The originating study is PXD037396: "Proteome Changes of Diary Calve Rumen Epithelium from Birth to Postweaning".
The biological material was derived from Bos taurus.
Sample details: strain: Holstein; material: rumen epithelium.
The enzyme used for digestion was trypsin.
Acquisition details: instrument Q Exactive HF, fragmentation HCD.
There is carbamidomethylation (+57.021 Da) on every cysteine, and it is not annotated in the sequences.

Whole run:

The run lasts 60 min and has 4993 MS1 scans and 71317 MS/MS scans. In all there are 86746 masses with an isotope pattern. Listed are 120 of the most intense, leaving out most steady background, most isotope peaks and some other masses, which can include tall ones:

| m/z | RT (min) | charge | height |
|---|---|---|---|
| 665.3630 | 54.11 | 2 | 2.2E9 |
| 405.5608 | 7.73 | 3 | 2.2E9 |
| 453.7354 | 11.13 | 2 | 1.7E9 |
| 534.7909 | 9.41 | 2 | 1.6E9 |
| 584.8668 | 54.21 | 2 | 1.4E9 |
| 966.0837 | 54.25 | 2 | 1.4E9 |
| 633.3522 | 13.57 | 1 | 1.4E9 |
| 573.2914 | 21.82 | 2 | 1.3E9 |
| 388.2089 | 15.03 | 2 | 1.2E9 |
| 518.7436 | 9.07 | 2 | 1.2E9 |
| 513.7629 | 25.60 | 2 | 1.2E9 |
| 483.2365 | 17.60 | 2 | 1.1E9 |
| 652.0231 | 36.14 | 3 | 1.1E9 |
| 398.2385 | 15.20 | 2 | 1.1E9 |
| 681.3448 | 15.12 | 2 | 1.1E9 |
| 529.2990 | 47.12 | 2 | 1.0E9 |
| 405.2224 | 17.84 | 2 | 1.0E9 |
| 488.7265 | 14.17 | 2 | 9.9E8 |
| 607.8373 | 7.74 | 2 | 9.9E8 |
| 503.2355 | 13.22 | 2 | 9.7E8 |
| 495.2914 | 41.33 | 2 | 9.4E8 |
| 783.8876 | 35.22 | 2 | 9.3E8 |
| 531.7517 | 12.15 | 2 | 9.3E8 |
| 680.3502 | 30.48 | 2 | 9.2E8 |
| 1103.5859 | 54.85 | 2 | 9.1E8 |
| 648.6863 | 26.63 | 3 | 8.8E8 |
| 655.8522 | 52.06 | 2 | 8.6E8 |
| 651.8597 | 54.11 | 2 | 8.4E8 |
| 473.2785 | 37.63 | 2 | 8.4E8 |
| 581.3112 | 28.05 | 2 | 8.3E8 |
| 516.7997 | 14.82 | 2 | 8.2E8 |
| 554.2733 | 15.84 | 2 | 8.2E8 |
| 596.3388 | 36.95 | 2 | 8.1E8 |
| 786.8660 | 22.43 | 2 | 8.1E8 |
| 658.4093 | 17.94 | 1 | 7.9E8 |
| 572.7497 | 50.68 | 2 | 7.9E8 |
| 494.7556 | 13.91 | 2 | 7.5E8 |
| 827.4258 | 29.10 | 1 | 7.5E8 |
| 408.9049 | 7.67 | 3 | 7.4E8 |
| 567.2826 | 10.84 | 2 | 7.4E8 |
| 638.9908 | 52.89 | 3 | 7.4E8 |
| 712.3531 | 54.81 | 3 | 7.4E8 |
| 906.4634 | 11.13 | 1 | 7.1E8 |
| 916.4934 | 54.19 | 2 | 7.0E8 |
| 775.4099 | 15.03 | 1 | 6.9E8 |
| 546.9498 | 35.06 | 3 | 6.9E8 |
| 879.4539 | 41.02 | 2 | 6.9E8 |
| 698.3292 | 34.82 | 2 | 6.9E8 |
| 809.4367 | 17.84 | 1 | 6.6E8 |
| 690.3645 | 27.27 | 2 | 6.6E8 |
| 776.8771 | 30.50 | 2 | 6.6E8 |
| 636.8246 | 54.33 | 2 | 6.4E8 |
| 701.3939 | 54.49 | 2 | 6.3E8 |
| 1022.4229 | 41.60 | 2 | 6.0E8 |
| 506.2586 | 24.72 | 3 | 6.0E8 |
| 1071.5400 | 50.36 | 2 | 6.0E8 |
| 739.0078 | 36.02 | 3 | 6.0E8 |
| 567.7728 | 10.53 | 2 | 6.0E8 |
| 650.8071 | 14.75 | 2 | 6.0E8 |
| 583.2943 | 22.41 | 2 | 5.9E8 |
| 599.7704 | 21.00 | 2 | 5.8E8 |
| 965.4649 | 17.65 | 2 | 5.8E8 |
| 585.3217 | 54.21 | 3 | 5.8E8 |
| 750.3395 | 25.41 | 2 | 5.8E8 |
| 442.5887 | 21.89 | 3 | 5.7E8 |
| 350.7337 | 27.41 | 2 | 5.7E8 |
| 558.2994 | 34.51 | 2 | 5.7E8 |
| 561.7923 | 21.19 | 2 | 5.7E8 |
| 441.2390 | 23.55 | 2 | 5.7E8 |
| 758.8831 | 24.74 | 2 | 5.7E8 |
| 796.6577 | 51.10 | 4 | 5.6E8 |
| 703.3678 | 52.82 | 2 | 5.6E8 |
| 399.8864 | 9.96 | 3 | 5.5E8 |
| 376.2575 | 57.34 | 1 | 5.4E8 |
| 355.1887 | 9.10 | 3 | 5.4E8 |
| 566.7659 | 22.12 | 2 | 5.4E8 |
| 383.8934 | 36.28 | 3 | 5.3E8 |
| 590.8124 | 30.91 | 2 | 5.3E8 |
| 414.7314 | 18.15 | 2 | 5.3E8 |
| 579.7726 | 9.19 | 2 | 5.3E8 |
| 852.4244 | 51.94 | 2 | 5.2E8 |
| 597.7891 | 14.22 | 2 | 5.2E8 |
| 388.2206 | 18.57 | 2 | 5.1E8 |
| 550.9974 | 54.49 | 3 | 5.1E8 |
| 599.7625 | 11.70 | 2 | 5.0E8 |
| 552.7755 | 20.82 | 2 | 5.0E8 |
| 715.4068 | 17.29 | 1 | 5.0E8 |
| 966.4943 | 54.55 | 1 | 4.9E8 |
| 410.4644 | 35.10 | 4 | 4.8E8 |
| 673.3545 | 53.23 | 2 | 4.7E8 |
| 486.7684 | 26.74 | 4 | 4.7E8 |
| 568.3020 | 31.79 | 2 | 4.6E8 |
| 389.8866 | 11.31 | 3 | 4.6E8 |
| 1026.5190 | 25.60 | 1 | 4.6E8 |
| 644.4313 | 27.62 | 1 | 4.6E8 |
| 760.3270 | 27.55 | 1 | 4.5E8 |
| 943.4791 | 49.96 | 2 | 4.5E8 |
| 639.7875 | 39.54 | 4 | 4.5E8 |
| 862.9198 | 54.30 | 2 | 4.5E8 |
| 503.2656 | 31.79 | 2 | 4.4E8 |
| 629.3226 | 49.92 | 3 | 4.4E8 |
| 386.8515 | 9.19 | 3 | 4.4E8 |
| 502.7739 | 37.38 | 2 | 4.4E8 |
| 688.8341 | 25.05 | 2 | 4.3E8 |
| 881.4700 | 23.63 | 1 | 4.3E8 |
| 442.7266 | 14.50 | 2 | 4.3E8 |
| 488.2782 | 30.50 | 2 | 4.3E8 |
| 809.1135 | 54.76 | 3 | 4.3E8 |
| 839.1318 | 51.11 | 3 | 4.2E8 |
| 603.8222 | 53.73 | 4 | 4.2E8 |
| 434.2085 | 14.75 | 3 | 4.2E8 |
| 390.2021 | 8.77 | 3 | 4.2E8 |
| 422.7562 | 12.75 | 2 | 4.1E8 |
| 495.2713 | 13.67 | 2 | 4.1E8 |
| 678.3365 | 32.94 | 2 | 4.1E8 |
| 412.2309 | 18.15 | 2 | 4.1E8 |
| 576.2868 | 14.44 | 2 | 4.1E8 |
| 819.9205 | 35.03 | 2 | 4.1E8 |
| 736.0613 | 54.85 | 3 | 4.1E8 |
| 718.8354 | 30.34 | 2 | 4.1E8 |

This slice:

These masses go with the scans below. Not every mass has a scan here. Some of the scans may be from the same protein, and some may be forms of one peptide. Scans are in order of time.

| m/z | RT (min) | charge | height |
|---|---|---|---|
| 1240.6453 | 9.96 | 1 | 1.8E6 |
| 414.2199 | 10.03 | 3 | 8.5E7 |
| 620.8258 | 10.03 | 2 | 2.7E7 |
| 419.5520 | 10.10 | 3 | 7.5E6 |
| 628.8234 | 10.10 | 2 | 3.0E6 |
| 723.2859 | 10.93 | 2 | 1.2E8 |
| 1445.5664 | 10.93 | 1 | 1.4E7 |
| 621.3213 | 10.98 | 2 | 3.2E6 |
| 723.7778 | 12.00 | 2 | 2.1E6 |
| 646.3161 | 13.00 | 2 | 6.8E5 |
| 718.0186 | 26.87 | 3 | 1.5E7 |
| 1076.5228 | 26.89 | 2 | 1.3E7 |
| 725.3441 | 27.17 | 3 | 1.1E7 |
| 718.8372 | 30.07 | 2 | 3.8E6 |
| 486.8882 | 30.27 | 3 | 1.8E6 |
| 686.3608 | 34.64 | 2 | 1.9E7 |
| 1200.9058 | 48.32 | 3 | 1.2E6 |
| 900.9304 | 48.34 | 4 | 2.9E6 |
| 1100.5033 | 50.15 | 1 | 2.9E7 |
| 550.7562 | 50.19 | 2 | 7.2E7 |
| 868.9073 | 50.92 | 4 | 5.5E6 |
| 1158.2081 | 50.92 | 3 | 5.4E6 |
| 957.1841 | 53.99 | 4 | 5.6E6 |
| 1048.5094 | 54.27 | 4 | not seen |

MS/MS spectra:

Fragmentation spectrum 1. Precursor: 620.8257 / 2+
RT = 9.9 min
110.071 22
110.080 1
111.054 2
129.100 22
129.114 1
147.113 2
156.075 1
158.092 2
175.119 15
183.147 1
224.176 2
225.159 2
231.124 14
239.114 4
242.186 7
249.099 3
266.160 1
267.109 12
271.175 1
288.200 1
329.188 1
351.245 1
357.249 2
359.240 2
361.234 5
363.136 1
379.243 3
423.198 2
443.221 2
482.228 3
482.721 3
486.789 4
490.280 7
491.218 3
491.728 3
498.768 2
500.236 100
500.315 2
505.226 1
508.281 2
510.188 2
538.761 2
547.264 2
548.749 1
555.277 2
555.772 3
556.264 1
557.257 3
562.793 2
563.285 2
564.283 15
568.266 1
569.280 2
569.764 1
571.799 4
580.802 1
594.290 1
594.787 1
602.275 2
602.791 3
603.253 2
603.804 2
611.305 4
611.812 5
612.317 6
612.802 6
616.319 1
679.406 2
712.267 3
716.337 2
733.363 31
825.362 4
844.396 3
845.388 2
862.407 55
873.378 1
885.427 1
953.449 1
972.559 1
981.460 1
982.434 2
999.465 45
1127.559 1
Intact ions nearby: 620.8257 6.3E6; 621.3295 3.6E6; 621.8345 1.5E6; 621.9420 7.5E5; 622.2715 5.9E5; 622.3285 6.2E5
Assigned peaks:
* 175.119 = y1 +R
* 288.200 = y2 +L
* 359.240 = y3 +A
* 490.280 = y4 +M
* 733.363 = y6 +NE
* 862.407 = y7 +E
* 999.465 = y8 +H
* 500.236 = y8(2+)
* 1127.559 = y9 +K
* 564.283 = y9(2+)
* 242.186 = b2 +LK
* 379.243 = b3 +H
* 508.281 = b4 +E
* 953.449 = b8
* 158.092 = y1-NH3
* 271.175 = y2-NH3
* 716.337 = y6-NH3
* 844.396 = y7-H2O
* 845.388 = y7-NH3
* 423.198 = y7-NH3(2+)
* 981.460 = y8-H2O
* 982.434 = y8-NH3
* 491.728 = y8-NH3(2+)
* 555.277 = y9-H2O(2+)
* 555.772 = y9-NH3(2+)
* 224.176 = b2-H2O
* 225.159 = b2-NH3
* 361.234 = b3-H2O
* 351.245 = a3
* 612.317 = p-NH3(2+)
* 239.114 = int(HE-CO)
* 249.099 = int(HE-H2O)
* 266.160 = int(KH)
* 267.109 = int(HE)
* 110.071 = Imm-H
* 129.114 = Imm-R
Rank 1: LKHENEMALR (secure)

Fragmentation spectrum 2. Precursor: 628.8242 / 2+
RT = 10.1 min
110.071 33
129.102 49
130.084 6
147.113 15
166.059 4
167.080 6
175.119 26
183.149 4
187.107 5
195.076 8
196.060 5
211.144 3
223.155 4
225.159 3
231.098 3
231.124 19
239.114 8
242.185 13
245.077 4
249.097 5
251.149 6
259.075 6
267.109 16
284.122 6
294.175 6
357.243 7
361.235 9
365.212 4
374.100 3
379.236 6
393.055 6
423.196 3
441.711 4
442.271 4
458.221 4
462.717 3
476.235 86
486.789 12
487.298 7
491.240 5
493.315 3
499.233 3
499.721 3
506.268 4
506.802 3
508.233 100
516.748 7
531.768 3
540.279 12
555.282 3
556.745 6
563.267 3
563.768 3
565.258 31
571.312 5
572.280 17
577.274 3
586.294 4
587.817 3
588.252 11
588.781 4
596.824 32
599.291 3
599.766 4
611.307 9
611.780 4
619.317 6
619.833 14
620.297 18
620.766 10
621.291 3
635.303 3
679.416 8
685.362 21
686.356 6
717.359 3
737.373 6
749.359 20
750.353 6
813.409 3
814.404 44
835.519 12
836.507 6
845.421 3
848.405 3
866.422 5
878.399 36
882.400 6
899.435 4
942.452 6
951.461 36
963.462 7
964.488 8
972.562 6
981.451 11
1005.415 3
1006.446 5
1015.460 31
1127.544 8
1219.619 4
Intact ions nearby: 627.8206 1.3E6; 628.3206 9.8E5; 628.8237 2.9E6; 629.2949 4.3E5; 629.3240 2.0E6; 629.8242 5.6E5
Relative to scan 1, the neutral mass is about 16.00 Da heavier. Shared peaks include that scan's b2 and y1. Shifted by that mass, divided by the ion's charge: scan 1's y6 to 749.359, y7 to 878.399, y8 to 1015.460, y8(2+) to 508.233, y9(2+) to 572.280.
Assigned peaks:
* 175.119 = y1 +R
* 749.359 = y6
* 878.399 = y7 +E
* 1015.460 = y8 +H
* 508.233 = y8(2+)
* 572.280 = y9(2+) +K
* 242.185 = b2 +LK
* 685.362 = y6-CH4SO
* 814.404 = y7-CH4SO
* 951.461 = y8-CH4SO
* 476.235 = y8-CH4SO(2+)
* 499.233 = y8-H2O(2+)
* 499.721 = y8-NH3(2+)
* 540.279 = y9-CH4SO(2+)
* 563.768 = y9-NH3(2+)
* 225.159 = b2-NH3
* 361.235 = b3-H2O
* 596.824 = p-CH4SO(2+)
* 110.071 = Imm-H
Rank 1: LKHENEM(+15.99)ALR (secure)

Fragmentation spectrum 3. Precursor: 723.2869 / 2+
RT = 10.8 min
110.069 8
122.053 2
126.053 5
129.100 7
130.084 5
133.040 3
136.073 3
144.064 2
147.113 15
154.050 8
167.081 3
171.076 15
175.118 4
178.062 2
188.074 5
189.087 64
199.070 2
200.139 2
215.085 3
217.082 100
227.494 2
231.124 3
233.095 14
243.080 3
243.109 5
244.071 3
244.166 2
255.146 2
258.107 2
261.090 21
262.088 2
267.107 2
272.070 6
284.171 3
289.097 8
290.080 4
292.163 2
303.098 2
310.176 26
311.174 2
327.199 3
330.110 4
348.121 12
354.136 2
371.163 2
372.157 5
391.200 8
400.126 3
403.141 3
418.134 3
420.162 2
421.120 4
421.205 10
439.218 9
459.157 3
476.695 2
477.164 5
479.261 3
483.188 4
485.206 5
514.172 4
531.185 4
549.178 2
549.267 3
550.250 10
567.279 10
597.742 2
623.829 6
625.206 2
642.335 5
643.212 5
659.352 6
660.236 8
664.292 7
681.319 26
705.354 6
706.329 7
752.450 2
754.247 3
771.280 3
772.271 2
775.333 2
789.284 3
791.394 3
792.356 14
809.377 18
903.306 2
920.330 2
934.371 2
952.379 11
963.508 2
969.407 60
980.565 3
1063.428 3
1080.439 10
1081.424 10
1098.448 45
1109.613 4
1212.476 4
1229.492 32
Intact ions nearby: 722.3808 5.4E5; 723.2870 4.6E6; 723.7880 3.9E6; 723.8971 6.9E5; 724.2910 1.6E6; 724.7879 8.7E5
Assigned peaks:
* 147.113 = y1 +K
* 310.176 = y2 +Y
* 439.218 = y3 +E
* 567.279 = y4 +Q
* 681.319 = y5 +N
* 809.377 = y6 +Q
* 969.407 = y7 +C
* 485.206 = y7(2+)
* 1098.448 = y8 +E
* 1229.492 = y9 +M
* 217.082 = b2 +SE
* 348.121 = b3 +M
* 477.164 = b4 +E
* 130.084 = y1-NH3
* 292.163 = y2-H2O
* 421.205 = y3-H2O
* 549.267 = y4-H2O
* 550.250 = y4-NH3
* 664.292 = y5-NH3
* 792.356 = y6-NH3
* 952.379 = y7-NH3
* 476.695 = y7-NH3(2+)
* 1080.439 = y8-H2O
* 1081.424 = y8-NH3
* 199.070 = b2-H2O
* 330.110 = b3-H2O
* 459.157 = b4-H2O
* 189.087 = a2
* 233.095 = int(EM-CO)
* 243.080 = int(EM-H2O)
* 243.109 = int(QN)
* 258.107 = int(QE)
* 261.090 = int(EM)
* 272.070 = int(EC-H2O)
* 289.097 = int(CQ)
* 290.080 = int(EC)
* 403.141 = int(CQN)
* 421.120 = int(MEC)
* 549.178 = int(MECQ)
* 136.073 = Imm-Y
Rank 1: SEMECQNQEYK (secure)

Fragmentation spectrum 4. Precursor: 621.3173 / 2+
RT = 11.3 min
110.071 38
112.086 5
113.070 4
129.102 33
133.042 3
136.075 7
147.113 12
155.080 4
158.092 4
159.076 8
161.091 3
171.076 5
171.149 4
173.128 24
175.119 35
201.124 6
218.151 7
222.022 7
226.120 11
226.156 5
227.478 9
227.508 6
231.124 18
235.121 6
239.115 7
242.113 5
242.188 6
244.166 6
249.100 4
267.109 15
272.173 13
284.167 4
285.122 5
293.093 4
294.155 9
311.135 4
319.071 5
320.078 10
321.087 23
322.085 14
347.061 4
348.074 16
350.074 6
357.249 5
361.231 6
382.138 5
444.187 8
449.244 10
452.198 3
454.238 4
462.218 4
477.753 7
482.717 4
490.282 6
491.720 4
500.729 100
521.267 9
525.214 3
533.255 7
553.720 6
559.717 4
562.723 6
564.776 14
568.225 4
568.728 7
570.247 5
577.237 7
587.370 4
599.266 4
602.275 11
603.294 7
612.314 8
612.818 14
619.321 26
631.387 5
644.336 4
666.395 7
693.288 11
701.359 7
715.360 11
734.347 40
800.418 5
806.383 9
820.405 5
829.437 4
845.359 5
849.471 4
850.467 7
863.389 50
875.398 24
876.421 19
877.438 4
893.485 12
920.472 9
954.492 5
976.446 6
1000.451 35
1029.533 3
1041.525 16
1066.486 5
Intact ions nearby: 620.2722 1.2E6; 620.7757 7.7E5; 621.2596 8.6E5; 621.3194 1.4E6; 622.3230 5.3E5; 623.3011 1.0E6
Against scan 1, this peptide measures about 0.98 Da heavier. Recurring here: scan 1's b2, y1 and y4. Shifted by that mass, divided by the ion's charge: scan 1's y6 to 734.347, y7 to 863.389, y8 to 1000.451, y8(2+) to 500.729, y9(2+) to 564.776.
Assigned peaks:
* 175.119 = y1 +R
* 490.282 = y4 +MAL
* 619.321 = y5 +E
* 734.347 = y6 +N(+0.98)
* 863.389 = y7 +E
* 1000.451 = y8 +H
* 500.729 = y8(2+)
* 564.776 = y9(2+) +K
* 242.188 = b2 +LK
* 158.092 = y1-NH3
* 491.720 = y8-H2O(2+)
* 361.231 = b3-H2O
* 612.314 = p-H2O(2+)
* 382.138 = int(HEN(+0.98))
* 110.071 = Imm-H
* 112.086 = Imm-R-NH3
Rank 1: LKHEN(+0.98)EMALR (secure)

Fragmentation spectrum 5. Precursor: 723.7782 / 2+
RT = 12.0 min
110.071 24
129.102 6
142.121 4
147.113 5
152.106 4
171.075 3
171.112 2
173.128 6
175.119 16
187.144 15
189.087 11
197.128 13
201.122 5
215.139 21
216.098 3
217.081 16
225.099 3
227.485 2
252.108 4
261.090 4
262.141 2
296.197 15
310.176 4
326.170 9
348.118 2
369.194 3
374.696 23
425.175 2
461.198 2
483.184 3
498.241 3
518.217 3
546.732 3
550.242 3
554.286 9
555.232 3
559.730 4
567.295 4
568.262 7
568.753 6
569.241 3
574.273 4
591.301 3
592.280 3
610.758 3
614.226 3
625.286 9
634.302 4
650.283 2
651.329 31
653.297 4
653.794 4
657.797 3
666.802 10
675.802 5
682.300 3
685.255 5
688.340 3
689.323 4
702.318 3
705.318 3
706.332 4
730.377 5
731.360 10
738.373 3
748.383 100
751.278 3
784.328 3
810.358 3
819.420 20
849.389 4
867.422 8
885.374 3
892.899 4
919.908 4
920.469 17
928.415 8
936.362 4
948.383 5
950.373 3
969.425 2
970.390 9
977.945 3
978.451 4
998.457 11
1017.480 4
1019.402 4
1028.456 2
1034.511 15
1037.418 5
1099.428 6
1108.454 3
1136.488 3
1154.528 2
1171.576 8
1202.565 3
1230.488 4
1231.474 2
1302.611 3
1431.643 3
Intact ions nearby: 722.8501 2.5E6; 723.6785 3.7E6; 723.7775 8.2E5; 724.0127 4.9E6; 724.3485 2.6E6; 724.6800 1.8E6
Relative to scan 3, this peptide measures about 0.98 Da heavier. Shared peaks include that scan's b2, b3, y1 and y2. Moved by the same mass: scan 3's y4 to 568.262, y5 to 682.300, y6 to 810.358, y7 to 970.390, y8 to 1099.428.
Assigned peaks:
* 147.113 = y1 +K
* 310.176 = y2 +Y
* 568.262 = y4 +Q(+0.98)E
* 682.300 = y5 +N
* 810.358 = y6 +Q
* 970.390 = y7 +C
* 1099.428 = y8 +E
* 1230.488 = y9 +M
* 217.081 = b2 +SE
* 348.118 = b3 +M
* 129.102 = y1-H2O
* 550.242 = y4-H2O
* 189.087 = a2
Rank 1: SEMECQNQ(+0.98)EYK (favoured); or SEMECQN(+0.98)QEYK (outside chance)
Same sequence; the site is what is uncertain.

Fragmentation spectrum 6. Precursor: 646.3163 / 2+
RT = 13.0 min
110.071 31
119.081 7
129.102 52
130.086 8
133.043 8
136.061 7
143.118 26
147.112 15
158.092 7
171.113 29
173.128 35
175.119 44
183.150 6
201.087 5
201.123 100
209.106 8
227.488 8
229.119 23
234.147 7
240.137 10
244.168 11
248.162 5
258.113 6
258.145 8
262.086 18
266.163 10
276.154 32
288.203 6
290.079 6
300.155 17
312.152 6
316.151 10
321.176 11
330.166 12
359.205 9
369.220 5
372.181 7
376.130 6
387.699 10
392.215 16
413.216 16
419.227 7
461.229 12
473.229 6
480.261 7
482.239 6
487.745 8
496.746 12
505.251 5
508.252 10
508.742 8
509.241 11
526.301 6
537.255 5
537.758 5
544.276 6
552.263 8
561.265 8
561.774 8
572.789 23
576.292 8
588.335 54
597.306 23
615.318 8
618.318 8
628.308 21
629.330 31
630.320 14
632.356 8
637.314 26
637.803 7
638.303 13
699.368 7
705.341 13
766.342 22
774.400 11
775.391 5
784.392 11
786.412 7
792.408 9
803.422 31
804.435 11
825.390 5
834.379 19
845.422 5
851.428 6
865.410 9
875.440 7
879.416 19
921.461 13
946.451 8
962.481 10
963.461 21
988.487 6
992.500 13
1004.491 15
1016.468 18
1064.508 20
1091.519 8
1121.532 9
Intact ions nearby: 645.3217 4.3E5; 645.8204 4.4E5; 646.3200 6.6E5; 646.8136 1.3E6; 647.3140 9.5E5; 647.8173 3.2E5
Assigned peaks:
* 175.119 = y1 +R
* 576.292 = y4 +LCQ
* 705.341 = y5 +E
* 834.379 = y6 +E
* 962.481 = y7 +K
* 1091.519 = y8 +E
* 201.123 = b2 +SL
* 330.166 = b3 +E
* 158.092 = y1-NH3
* 473.229 = y7-NH3(2+)
* 537.255 = y8-H2O(2+)
* 537.758 = y8-NH3(2+)
* 312.152 = b3-H2O
* 173.128 = a2
* 637.314 = p-H2O(2+)
* 637.803 = p-NH3(2+)
* 133.043 = Imm-C(cam)
Rank 1: SLEKEELCQR (probable)

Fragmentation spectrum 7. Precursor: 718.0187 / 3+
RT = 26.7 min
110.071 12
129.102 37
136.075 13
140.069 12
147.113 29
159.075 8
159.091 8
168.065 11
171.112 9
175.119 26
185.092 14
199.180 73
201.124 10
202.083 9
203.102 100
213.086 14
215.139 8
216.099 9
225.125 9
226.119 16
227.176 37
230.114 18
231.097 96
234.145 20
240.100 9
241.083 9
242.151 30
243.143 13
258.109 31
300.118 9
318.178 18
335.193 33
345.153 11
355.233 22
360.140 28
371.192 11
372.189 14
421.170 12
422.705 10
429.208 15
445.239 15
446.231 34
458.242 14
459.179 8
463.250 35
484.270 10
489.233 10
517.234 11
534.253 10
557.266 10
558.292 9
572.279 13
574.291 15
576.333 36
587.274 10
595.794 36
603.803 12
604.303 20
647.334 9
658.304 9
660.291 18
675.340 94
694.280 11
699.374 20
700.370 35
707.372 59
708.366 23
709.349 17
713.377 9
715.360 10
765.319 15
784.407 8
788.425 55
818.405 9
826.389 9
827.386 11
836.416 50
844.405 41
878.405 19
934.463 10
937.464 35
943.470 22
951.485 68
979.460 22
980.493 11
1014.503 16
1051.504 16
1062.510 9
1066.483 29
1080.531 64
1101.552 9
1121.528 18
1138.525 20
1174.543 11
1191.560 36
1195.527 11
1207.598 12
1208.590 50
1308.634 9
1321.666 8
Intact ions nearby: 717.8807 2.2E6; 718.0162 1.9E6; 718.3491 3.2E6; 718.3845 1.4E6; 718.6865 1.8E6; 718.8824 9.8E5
Assigned peaks:
* 147.113 = y1 +K
* 234.145 = y2 +S
* 335.193 = y3 +T
* 463.250 = y4 +Q
* 576.333 = y5 +I
* 707.372 = y6 +M
* 836.416 = y7 +E
* 937.464 = y8 +T
* 1051.504 = y9 +N
* 1138.525 = y10 +S
* 1308.634 = y12 +VA
* 231.097 = b2 +TE
* 360.140 = b3 +E
* 587.274 = b5 +LN
* 715.360 = b6 +K
* 844.405 = b7 +E
* 422.705 = b7(2+)
* 943.470 = b8 +V
* 1014.503 = b9 +A
* 1101.552 = b10 +S
* 129.102 = y1-H2O
* 159.091 = y3-H2O(2+)
* 445.239 = y4-H2O
* 446.231 = y4-NH3
* 818.405 = y7-H2O
* 1121.528 = y10-NH3
* 1191.560 = y11-H2O
* 213.086 = b2-H2O
* 826.389 = b7-H2O
* 827.386 = b7-NH3
* 203.102 = a2
* 372.189 = int(NKE)
Rank 1: TEELNKEVASNTEMIQTSK (secure)
Probable second peptide in the scan: ILQEYITQQGNK (2+, m/z 717.88): b2 227.176, y3 318.178, b3 355.233, y5 574.291, b5 647.334, y6 675.340, y7 788.425, y8 951.485, y9 1080.531, y10 1208.590, y11 1321.666

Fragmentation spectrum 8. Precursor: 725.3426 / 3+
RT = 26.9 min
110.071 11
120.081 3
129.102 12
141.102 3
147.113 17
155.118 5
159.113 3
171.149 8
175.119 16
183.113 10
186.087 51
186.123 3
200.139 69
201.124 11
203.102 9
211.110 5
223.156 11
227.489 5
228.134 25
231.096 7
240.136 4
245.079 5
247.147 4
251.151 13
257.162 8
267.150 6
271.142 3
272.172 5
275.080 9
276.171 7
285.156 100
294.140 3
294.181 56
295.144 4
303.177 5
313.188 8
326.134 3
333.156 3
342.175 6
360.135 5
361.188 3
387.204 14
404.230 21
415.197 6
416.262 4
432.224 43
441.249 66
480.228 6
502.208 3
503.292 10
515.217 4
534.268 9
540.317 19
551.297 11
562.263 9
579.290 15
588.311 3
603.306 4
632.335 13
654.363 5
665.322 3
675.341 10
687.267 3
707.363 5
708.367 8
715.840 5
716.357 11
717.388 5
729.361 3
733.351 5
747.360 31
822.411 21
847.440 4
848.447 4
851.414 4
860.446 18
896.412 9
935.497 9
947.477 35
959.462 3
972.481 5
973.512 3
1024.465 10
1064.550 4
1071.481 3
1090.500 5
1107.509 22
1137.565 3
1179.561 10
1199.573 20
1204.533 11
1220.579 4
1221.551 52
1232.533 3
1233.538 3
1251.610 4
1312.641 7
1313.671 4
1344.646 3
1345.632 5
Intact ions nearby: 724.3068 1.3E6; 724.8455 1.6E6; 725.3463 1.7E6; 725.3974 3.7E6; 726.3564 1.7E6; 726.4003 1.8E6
Assigned peaks: no ion series assigned
Rank 1: no peptide assigned

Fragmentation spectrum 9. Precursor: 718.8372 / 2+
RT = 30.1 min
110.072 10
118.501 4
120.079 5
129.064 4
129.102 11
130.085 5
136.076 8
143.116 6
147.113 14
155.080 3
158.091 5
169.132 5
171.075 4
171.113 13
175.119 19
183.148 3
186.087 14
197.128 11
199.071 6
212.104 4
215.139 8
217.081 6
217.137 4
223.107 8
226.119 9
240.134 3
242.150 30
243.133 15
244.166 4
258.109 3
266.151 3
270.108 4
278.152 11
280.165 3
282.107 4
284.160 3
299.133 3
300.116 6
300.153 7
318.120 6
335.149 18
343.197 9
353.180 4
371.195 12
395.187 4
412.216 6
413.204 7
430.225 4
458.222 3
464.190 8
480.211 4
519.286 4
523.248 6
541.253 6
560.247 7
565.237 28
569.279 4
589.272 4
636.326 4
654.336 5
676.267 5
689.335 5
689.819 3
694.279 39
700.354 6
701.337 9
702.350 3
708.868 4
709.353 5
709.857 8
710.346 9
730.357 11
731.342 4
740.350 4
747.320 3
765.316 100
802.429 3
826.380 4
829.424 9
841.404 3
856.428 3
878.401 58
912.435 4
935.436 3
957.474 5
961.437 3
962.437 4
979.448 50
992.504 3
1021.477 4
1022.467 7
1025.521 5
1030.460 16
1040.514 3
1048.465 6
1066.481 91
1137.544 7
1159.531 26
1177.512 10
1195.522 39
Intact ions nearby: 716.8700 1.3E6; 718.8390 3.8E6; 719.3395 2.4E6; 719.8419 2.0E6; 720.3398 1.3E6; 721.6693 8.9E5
Assigned peaks:
* 175.119 = y1 +R
* 335.149 = y2 +C
* 464.190 = y3 +E
* 565.237 = y4 +T
* 694.279 = y5 +E
* 765.316 = y6 +A
* 878.401 = y7 +L
* 979.448 = y8 +T
* 1066.481 = y9 +S
* 1195.522 = y10 +E
* 129.064 = b2 +AG
* 242.150 = b3 +L
* 371.195 = b4 +E
* 458.222 = b5 +S
* 158.091 = y1-NH3
* 318.120 = y2-NH3
* 676.267 = y5-H2O
* 961.437 = y8-H2O
* 1048.465 = y9-H2O
* 1177.512 = y10-H2O
* 353.180 = b4-H2O
* 343.197 = a4
* 430.225 = a5
* 143.116 = int(GL-CO)
* 171.113 = int(GL)
* 197.128 = int(TL-H2O)
* 199.071 = int(ES-H2O)
* 215.139 = int(TL)
* 217.081 = int(ES)
* 243.133 = int(LE)
* 300.153 = int(GLE)
* 962.437 = y8-H2O 13C
Rank 1: AGLESTLAETECR (secure)

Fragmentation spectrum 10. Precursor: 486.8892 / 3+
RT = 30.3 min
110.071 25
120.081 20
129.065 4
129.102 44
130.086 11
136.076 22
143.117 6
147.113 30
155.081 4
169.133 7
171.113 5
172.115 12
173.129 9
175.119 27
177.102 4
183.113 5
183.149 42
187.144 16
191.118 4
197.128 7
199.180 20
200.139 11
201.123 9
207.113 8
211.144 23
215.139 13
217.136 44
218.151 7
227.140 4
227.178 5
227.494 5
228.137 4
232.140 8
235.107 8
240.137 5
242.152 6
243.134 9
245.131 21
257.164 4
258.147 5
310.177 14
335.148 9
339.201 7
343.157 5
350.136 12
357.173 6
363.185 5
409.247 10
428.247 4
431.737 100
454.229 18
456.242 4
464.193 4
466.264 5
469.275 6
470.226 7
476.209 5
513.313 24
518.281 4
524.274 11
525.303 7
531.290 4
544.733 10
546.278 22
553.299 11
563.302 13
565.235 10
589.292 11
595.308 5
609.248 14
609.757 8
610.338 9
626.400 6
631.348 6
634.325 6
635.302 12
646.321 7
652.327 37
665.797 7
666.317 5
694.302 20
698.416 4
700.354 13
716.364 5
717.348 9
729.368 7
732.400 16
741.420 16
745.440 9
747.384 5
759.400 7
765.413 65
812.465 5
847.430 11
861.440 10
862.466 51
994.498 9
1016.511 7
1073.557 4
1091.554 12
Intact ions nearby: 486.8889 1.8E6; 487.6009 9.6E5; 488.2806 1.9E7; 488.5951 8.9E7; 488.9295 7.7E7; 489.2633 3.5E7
Assigned peaks:
* 175.119 = y1 +R
* 335.148 = y2 +C
* 464.193 = y3 +E
* 565.235 = y4 +T
* 544.733 = y9(2+)
* 609.248 = y10(2+) +E
* 665.797 = y11(2+) +L
* 694.302 = y12(2+) +G
* 129.065 = b2 +AG
* 242.152 = b3 +L
Rank 1: AGLESTLAETECR and a sodium ion in place of a proton (+21.982 Da), position not fixed by the fragments (uncertain)

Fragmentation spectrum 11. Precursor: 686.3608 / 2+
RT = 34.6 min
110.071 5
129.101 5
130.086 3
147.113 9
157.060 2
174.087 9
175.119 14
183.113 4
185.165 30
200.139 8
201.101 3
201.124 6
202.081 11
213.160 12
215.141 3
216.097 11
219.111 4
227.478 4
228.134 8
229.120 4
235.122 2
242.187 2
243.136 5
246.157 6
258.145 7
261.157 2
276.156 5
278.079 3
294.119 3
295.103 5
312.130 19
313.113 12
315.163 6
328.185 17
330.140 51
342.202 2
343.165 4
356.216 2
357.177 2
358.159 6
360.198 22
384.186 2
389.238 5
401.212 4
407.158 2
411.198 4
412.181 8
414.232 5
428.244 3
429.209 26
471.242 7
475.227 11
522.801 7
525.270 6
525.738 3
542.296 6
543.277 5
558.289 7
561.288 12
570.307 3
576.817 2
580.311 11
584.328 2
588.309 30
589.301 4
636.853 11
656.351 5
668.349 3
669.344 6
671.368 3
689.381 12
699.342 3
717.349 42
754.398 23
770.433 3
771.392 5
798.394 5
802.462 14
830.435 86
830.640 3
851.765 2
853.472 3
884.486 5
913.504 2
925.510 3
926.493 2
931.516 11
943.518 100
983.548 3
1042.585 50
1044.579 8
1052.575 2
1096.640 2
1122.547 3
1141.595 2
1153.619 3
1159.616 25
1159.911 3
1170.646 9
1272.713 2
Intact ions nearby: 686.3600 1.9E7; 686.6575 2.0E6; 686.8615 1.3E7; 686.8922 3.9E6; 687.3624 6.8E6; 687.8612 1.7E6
Assigned peaks:
* 175.119 = y1 +R
* 246.157 = y2 +A
* 360.198 = y3 +N
* 475.227 = y4 +D
* 588.309 = y5 +I
* 717.349 = y6 +E
* 830.435 = y7 +L
* 943.518 = y8 +I
* 1042.585 = y9 +V
* 1170.646 = y10 +Q
* 202.081 = b2 +NS
* 330.140 = b3 +Q
* 429.209 = b4 +V
* 542.296 = b5 +I
* 699.342 = y6-H2O
* 925.510 = y8-H2O
* 926.493 = y8-NH3
* 1153.619 = y10-NH3
* 576.817 = y10-H2O(2+)
* 312.130 = b3-H2O
* 313.113 = b3-NH3
* 411.198 = b4-H2O
* 412.181 = b4-NH3
* 525.270 = b5-NH3
* 174.087 = a2
* 401.212 = a4
* 185.165 = int(VI-CO)
* 200.139 = int(QV-CO)
* 213.160 = int(VI)
* 216.097 = int(SQ)
* 228.134 = int(QV)
* 315.163 = int(SQV)
* 356.216 = int(ILE)
* 358.159 = int(EID)
* 471.242 = int(LEID)
Rank 1: NSQVILEIDNAR (secure)

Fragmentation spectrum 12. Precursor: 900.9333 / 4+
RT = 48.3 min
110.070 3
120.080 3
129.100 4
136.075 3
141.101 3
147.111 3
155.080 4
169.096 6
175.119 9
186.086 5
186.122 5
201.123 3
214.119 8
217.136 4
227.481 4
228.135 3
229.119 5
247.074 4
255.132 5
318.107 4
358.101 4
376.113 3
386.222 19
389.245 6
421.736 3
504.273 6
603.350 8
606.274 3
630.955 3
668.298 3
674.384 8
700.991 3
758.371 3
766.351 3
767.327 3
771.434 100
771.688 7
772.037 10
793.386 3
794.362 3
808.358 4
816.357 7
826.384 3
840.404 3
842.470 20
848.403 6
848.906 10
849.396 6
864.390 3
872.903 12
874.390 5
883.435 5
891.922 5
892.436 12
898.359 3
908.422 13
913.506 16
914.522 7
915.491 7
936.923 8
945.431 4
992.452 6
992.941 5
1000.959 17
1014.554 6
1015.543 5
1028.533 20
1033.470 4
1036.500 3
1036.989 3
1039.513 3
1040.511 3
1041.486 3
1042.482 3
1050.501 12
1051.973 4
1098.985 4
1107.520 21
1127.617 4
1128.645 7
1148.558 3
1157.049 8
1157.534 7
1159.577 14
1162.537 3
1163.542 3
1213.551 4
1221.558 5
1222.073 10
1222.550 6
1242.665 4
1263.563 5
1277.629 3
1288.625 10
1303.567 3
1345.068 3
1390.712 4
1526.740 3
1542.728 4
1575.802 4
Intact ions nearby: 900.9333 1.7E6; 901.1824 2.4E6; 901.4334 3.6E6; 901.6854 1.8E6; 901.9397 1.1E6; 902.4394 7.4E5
Assigned peaks:
* 175.119 = y1 +R
* 389.245 = y3 +LT
* 504.273 = y4 +D
* 603.350 = y5 +V
* 674.384 = y6 +A
* 771.434 = y7 +P
* 386.222 = y7(2+)
* 842.470 = y8 +A
* 421.736 = y8(2+)
* 913.506 = y9 +A
* 1028.533 = y10 +D
* 1159.577 = y11 +M
* 1288.625 = y12 +E
* 767.327 = b6
* 898.359 = b7 +M
* 816.357 = b13(2+)
* 872.903 = b14(2+) +L
* 908.422 = b15(2+) +A
* 936.923 = b16(2+) +G
* 1000.959 = b17(2+) +Q
* 1050.501 = b18(2+) +V
* 1107.520 = b19(2+) +N
* 1157.049 = b20(2+) +V
* 771.688 = b20(3+)
* 1221.558 = b21(2+) +E
* 186.122 = y3-H2O(2+)
* 1040.511 = y20-H2O(2+)
* 864.390 = b14-NH3(2+)
* 992.452 = b17-NH3(2+)
* 1041.486 = b18-H2O(2+)
* 1098.985 = b19-NH3(2+)
* 1148.558 = b20-NH3(2+)
* 141.101 = int(AP-CO)
* 169.096 = int(AP)
* 186.086 = int(GQ)
* 201.123 = int(VE-CO)
* 214.119 = int(VN)
* 228.135 = int(QV)
* 229.119 = int(VE)
* 247.074 = int(MD)
* 110.070 = Imm-H
* 120.080 = Imm-F
Rank 1: KNHEEEMKEFSNQLAGQVNVEMDAAPAVDLTR (secure)

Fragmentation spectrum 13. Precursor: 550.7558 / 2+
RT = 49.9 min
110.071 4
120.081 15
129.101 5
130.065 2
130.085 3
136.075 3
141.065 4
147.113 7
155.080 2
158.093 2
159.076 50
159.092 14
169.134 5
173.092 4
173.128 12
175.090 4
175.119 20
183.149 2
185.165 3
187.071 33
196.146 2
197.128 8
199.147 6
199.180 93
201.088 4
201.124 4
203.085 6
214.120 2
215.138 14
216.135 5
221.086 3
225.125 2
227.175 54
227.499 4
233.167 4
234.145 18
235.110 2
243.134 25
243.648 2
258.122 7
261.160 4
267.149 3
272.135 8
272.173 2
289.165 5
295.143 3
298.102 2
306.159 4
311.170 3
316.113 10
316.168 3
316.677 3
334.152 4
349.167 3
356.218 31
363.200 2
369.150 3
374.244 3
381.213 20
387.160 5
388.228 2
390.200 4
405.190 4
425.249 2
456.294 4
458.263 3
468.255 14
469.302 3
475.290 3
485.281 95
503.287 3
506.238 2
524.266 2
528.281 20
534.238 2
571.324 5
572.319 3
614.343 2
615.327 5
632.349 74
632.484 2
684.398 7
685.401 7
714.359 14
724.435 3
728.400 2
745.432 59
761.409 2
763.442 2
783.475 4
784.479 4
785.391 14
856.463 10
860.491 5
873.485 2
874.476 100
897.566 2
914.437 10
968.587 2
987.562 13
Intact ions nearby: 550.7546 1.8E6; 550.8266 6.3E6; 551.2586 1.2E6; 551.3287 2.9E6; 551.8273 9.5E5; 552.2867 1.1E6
Assigned peaks:
* 147.113 = y1 +K
* 234.145 = y2 +S
* 381.213 = y3 +F
* 528.281 = y4 +F
* 714.359 = y5 +W
* 785.391 = y6 +A
* 914.437 = y7 +E
* 187.071 = b2 +DA
* 316.113 = b3 +E
* 129.101 = y1-H2O
* 130.085 = y1-NH3
* 216.135 = y2-H2O
* 363.200 = y3-H2O
* 349.167 = y5-NH3(2+)
* 298.102 = b3-H2O
* 159.076 = a2
* 405.190 = int(AWF)
* 120.081 = Imm-F
* 159.092 = Imm-W
Rank 1: DAEAWFFSK (secure)
Probable second peptide in the scan: LLELFPVNR (2+, m/z 550.83): y1 175.119, b2 227.175, b3 356.218, y3 388.228, b4 469.302, y4 485.281, y5 632.349, y6 745.432, y7 874.476, y8 987.562

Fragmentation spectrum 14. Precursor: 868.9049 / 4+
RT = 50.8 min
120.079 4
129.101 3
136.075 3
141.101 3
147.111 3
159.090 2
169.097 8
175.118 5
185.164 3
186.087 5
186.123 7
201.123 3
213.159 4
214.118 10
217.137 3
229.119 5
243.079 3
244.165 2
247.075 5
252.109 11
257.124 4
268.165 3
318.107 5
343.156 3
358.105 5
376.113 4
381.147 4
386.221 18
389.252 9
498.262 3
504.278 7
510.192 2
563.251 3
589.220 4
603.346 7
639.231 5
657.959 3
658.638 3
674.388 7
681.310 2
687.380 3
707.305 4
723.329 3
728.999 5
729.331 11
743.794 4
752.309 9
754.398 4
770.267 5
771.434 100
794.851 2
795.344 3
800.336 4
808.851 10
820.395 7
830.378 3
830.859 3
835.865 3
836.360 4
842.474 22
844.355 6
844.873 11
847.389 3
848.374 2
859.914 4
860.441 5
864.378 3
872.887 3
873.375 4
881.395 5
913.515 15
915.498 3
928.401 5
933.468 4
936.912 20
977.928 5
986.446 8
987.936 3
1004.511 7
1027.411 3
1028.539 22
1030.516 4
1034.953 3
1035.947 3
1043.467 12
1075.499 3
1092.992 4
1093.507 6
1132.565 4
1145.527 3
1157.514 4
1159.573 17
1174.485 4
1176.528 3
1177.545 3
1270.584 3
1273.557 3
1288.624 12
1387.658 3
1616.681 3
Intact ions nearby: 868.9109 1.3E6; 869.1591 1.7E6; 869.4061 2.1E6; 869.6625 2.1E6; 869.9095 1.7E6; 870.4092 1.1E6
Against scan 12, this peptide measures about 128.11 Da lighter. Shared peaks include scan 12's y6, y7, y7(2+), y8, y9, y10, y11 and y12. Moved by the same mass, divided by the ion's charge: scan 12's b13(2+) to 752.309 (b12(2+) here), b14(2+) to 808.851 (b13(2+) here), b17(2+) to 936.912 (b16(2+) here), b18(2+) to 986.446 (b17(2+) here), b19(2+) to 1043.467 (b18(2+) here).
Assigned peaks:
* 175.118 = y1 +R
* 389.252 = y3 +LT
* 504.278 = y4 +D
* 603.346 = y5 +V
* 674.388 = y6 +A
* 771.434 = y7 +P
* 386.221 = y7(2+)
* 842.474 = y8 +A
* 913.515 = y9 +A
* 1028.539 = y10 +D
* 1159.573 = y11 +M
* 1288.624 = y12 +E
* 252.109 = b2 +NH
* 381.147 = b3 +E
* 510.192 = b4 +E
* 639.231 = b5 +E
* 770.267 = b6 +M
* 1027.411 = b8 +KE
* 1174.485 = b9 +F
* 752.309 = b12(2+) +SNQ
* 1616.681 = b13 +L
* 808.851 = b13(2+)
* 563.251 = b14(3+) +A
* 872.887 = b15(2+) +G
* 936.912 = b16(2+) +Q
* 986.446 = b17(2+) +V
* 657.959 = b17(3+)
* 1043.467 = b18(2+) +N
* 1092.992 = b19(2+) +V
* 728.999 = b19(3+)
* 1157.514 = b20(2+) +E
* 186.123 = y3-H2O(2+)
* 754.398 = y7-NH3
* 1270.584 = y12-H2O
* 743.794 = b12-NH3(2+)
* 800.336 = b13-NH3(2+)
* 835.865 = b14-NH3(2+)
* 864.378 = b15-NH3(2+)
* 928.401 = b16-NH3(2+)
* 977.928 = b17-NH3(2+)
* 1034.953 = b18-NH3(2+)
* 141.101 = int(AP-CO)
* 169.097 = int(AP)
* 186.087 = int(GQ)
* 201.123 = int(VE-CO)
* 214.118 = int(VN)
* 229.119 = int(VE)
* 247.075 = int(MD)
* 257.124 = int(AGQ)
* 268.165 = int(PAV)
* 120.079 = Imm-F
* 729.331 = b19(3+) 13C
* 836.360 = b14-NH3(2+) 13C
Rank 1: NHEEEMKEFSNQLAGQVNVEMDAAPAVDLTR (secure)

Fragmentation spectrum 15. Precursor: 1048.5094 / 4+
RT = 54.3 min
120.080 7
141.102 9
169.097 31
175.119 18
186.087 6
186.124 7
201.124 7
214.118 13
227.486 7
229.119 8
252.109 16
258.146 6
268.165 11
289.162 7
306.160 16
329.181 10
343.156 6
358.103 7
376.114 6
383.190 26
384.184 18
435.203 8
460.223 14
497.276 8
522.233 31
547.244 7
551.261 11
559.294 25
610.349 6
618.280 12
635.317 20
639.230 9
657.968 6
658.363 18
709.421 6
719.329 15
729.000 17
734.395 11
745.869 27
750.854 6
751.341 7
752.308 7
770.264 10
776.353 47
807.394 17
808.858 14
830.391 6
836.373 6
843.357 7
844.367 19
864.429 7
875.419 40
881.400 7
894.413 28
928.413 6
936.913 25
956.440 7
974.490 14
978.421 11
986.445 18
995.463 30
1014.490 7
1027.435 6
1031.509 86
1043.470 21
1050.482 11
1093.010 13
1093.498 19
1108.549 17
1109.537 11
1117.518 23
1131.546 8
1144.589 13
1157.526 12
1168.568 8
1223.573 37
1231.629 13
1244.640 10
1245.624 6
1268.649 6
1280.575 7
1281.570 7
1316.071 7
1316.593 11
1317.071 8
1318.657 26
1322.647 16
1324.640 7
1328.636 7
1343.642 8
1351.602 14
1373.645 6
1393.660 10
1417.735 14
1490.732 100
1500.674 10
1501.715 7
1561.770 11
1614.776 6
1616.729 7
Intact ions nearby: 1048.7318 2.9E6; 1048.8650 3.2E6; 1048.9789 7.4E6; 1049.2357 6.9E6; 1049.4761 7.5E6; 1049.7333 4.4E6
Assigned peaks:
* 175.119 = y1 +R
* 306.160 = y2 +M
* 435.203 = y3 +E
* 522.233 = y4 +S
* 635.317 = y5 +L
* 734.395 = y6 +V
* 252.109 = b2 +NH
* 639.230 = b5 +EEE
* 770.264 = b6 +M
* 1027.435 = b8 +KE
* 752.308 = b12(2+)
* 1616.729 = b13 +L
* 808.858 = b13(2+)
* 844.367 = b14(2+) +A
* 936.913 = b16(2+) +GQ
* 986.445 = b17(2+) +V
* 657.968 = b17(3+)
* 1043.470 = b18(2+) +N
* 1093.010 = b19(2+) +V
* 729.000 = b19(3+)
* 1157.526 = b20(2+) +E
* 1280.575 = b22(2+) +MD
* 1316.071 = b23(2+) +A
* 1351.602 = b24(2+) +A
* 618.280 = y5-NH3
* 974.490 = y8-NH3
* 928.413 = b16-NH3(2+)
* 268.165 = int(PAV)
* 383.190 = int(PAVD)
* 120.080 = Imm-F
Rank 1: NHEEEMKEFSNQLAGQVNVEMDAAPAVDLTRVLSEMR as its M+3 isotope (secure)

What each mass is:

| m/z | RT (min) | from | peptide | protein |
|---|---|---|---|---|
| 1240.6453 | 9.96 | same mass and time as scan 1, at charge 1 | LKHENEMALR | KRT15 |
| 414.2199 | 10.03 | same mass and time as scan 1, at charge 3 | LKHENEMALR | KRT15 |
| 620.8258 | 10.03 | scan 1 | LKHENEMALR | KRT15 |
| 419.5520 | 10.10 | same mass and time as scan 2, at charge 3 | LKHENEM(+15.99)ALR | KRT15 |
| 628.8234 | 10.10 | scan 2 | LKHENEM(+15.99)ALR | KRT15 |
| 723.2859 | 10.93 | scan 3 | SEMECQNQEYK | KRT15 |
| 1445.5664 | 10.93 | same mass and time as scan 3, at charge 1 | SEMECQNQEYK | KRT15 |
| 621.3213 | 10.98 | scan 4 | LKHEN(+0.98)EMALR | KRT15 |
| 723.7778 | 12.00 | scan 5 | SEMECQNQ(+0.98)EYK (site uncertain) | KRT15 |
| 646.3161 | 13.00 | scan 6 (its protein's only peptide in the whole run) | SLEKEELCQR | ITSN2 (rests on one peptide) |
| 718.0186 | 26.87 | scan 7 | TEELNKEVASNTEMIQTSK | KRT15 |
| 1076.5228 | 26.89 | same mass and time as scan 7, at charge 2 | TEELNKEVASNTEMIQTSK | KRT15 |
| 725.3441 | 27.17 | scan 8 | unknown | - |
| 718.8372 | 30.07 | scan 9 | AGLESTLAETECR | KRT15 |
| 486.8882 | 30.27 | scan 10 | AGLESTLAETECR with a sodium ion in place of a proton (+21.982 Da); the site is not settled (only a guess) | KRT15, if the peptide is right |
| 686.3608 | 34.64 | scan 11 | NSQVILEIDNAR | KRT15 |
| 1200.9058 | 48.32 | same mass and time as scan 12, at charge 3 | KNHEEEMKEFSNQLAGQVNVEMDAAPAVDLTR | KRT15 |
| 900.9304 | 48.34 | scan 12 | KNHEEEMKEFSNQLAGQVNVEMDAAPAVDLTR | KRT15 |
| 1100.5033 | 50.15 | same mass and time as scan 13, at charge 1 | DAEAWFFSK | KRT15 |
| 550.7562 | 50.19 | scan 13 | DAEAWFFSK | KRT15 |
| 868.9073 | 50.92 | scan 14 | NHEEEMKEFSNQLAGQVNVEMDAAPAVDLTR | KRT15 |
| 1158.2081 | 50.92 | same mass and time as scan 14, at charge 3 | NHEEEMKEFSNQLAGQVNVEMDAAPAVDLTR | KRT15 |
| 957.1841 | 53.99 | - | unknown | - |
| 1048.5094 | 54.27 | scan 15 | NHEEEMKEFSNQLAGQVNVEMDAAPAVDLTRVLSEMR as its M+3 isotope | KRT15 |

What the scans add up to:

- Scans 1, 2, 3, 4, 5, 7, 9, 11, 12, 13, 14 and 15: 9 peptides of KRT15 protein (KRT15, Q17QL7). These scans cover residues 172-183, 191-200, 240-277, 290-317, 342-354 and 378-388 of its 453 residues. Scan 10 may belong here too.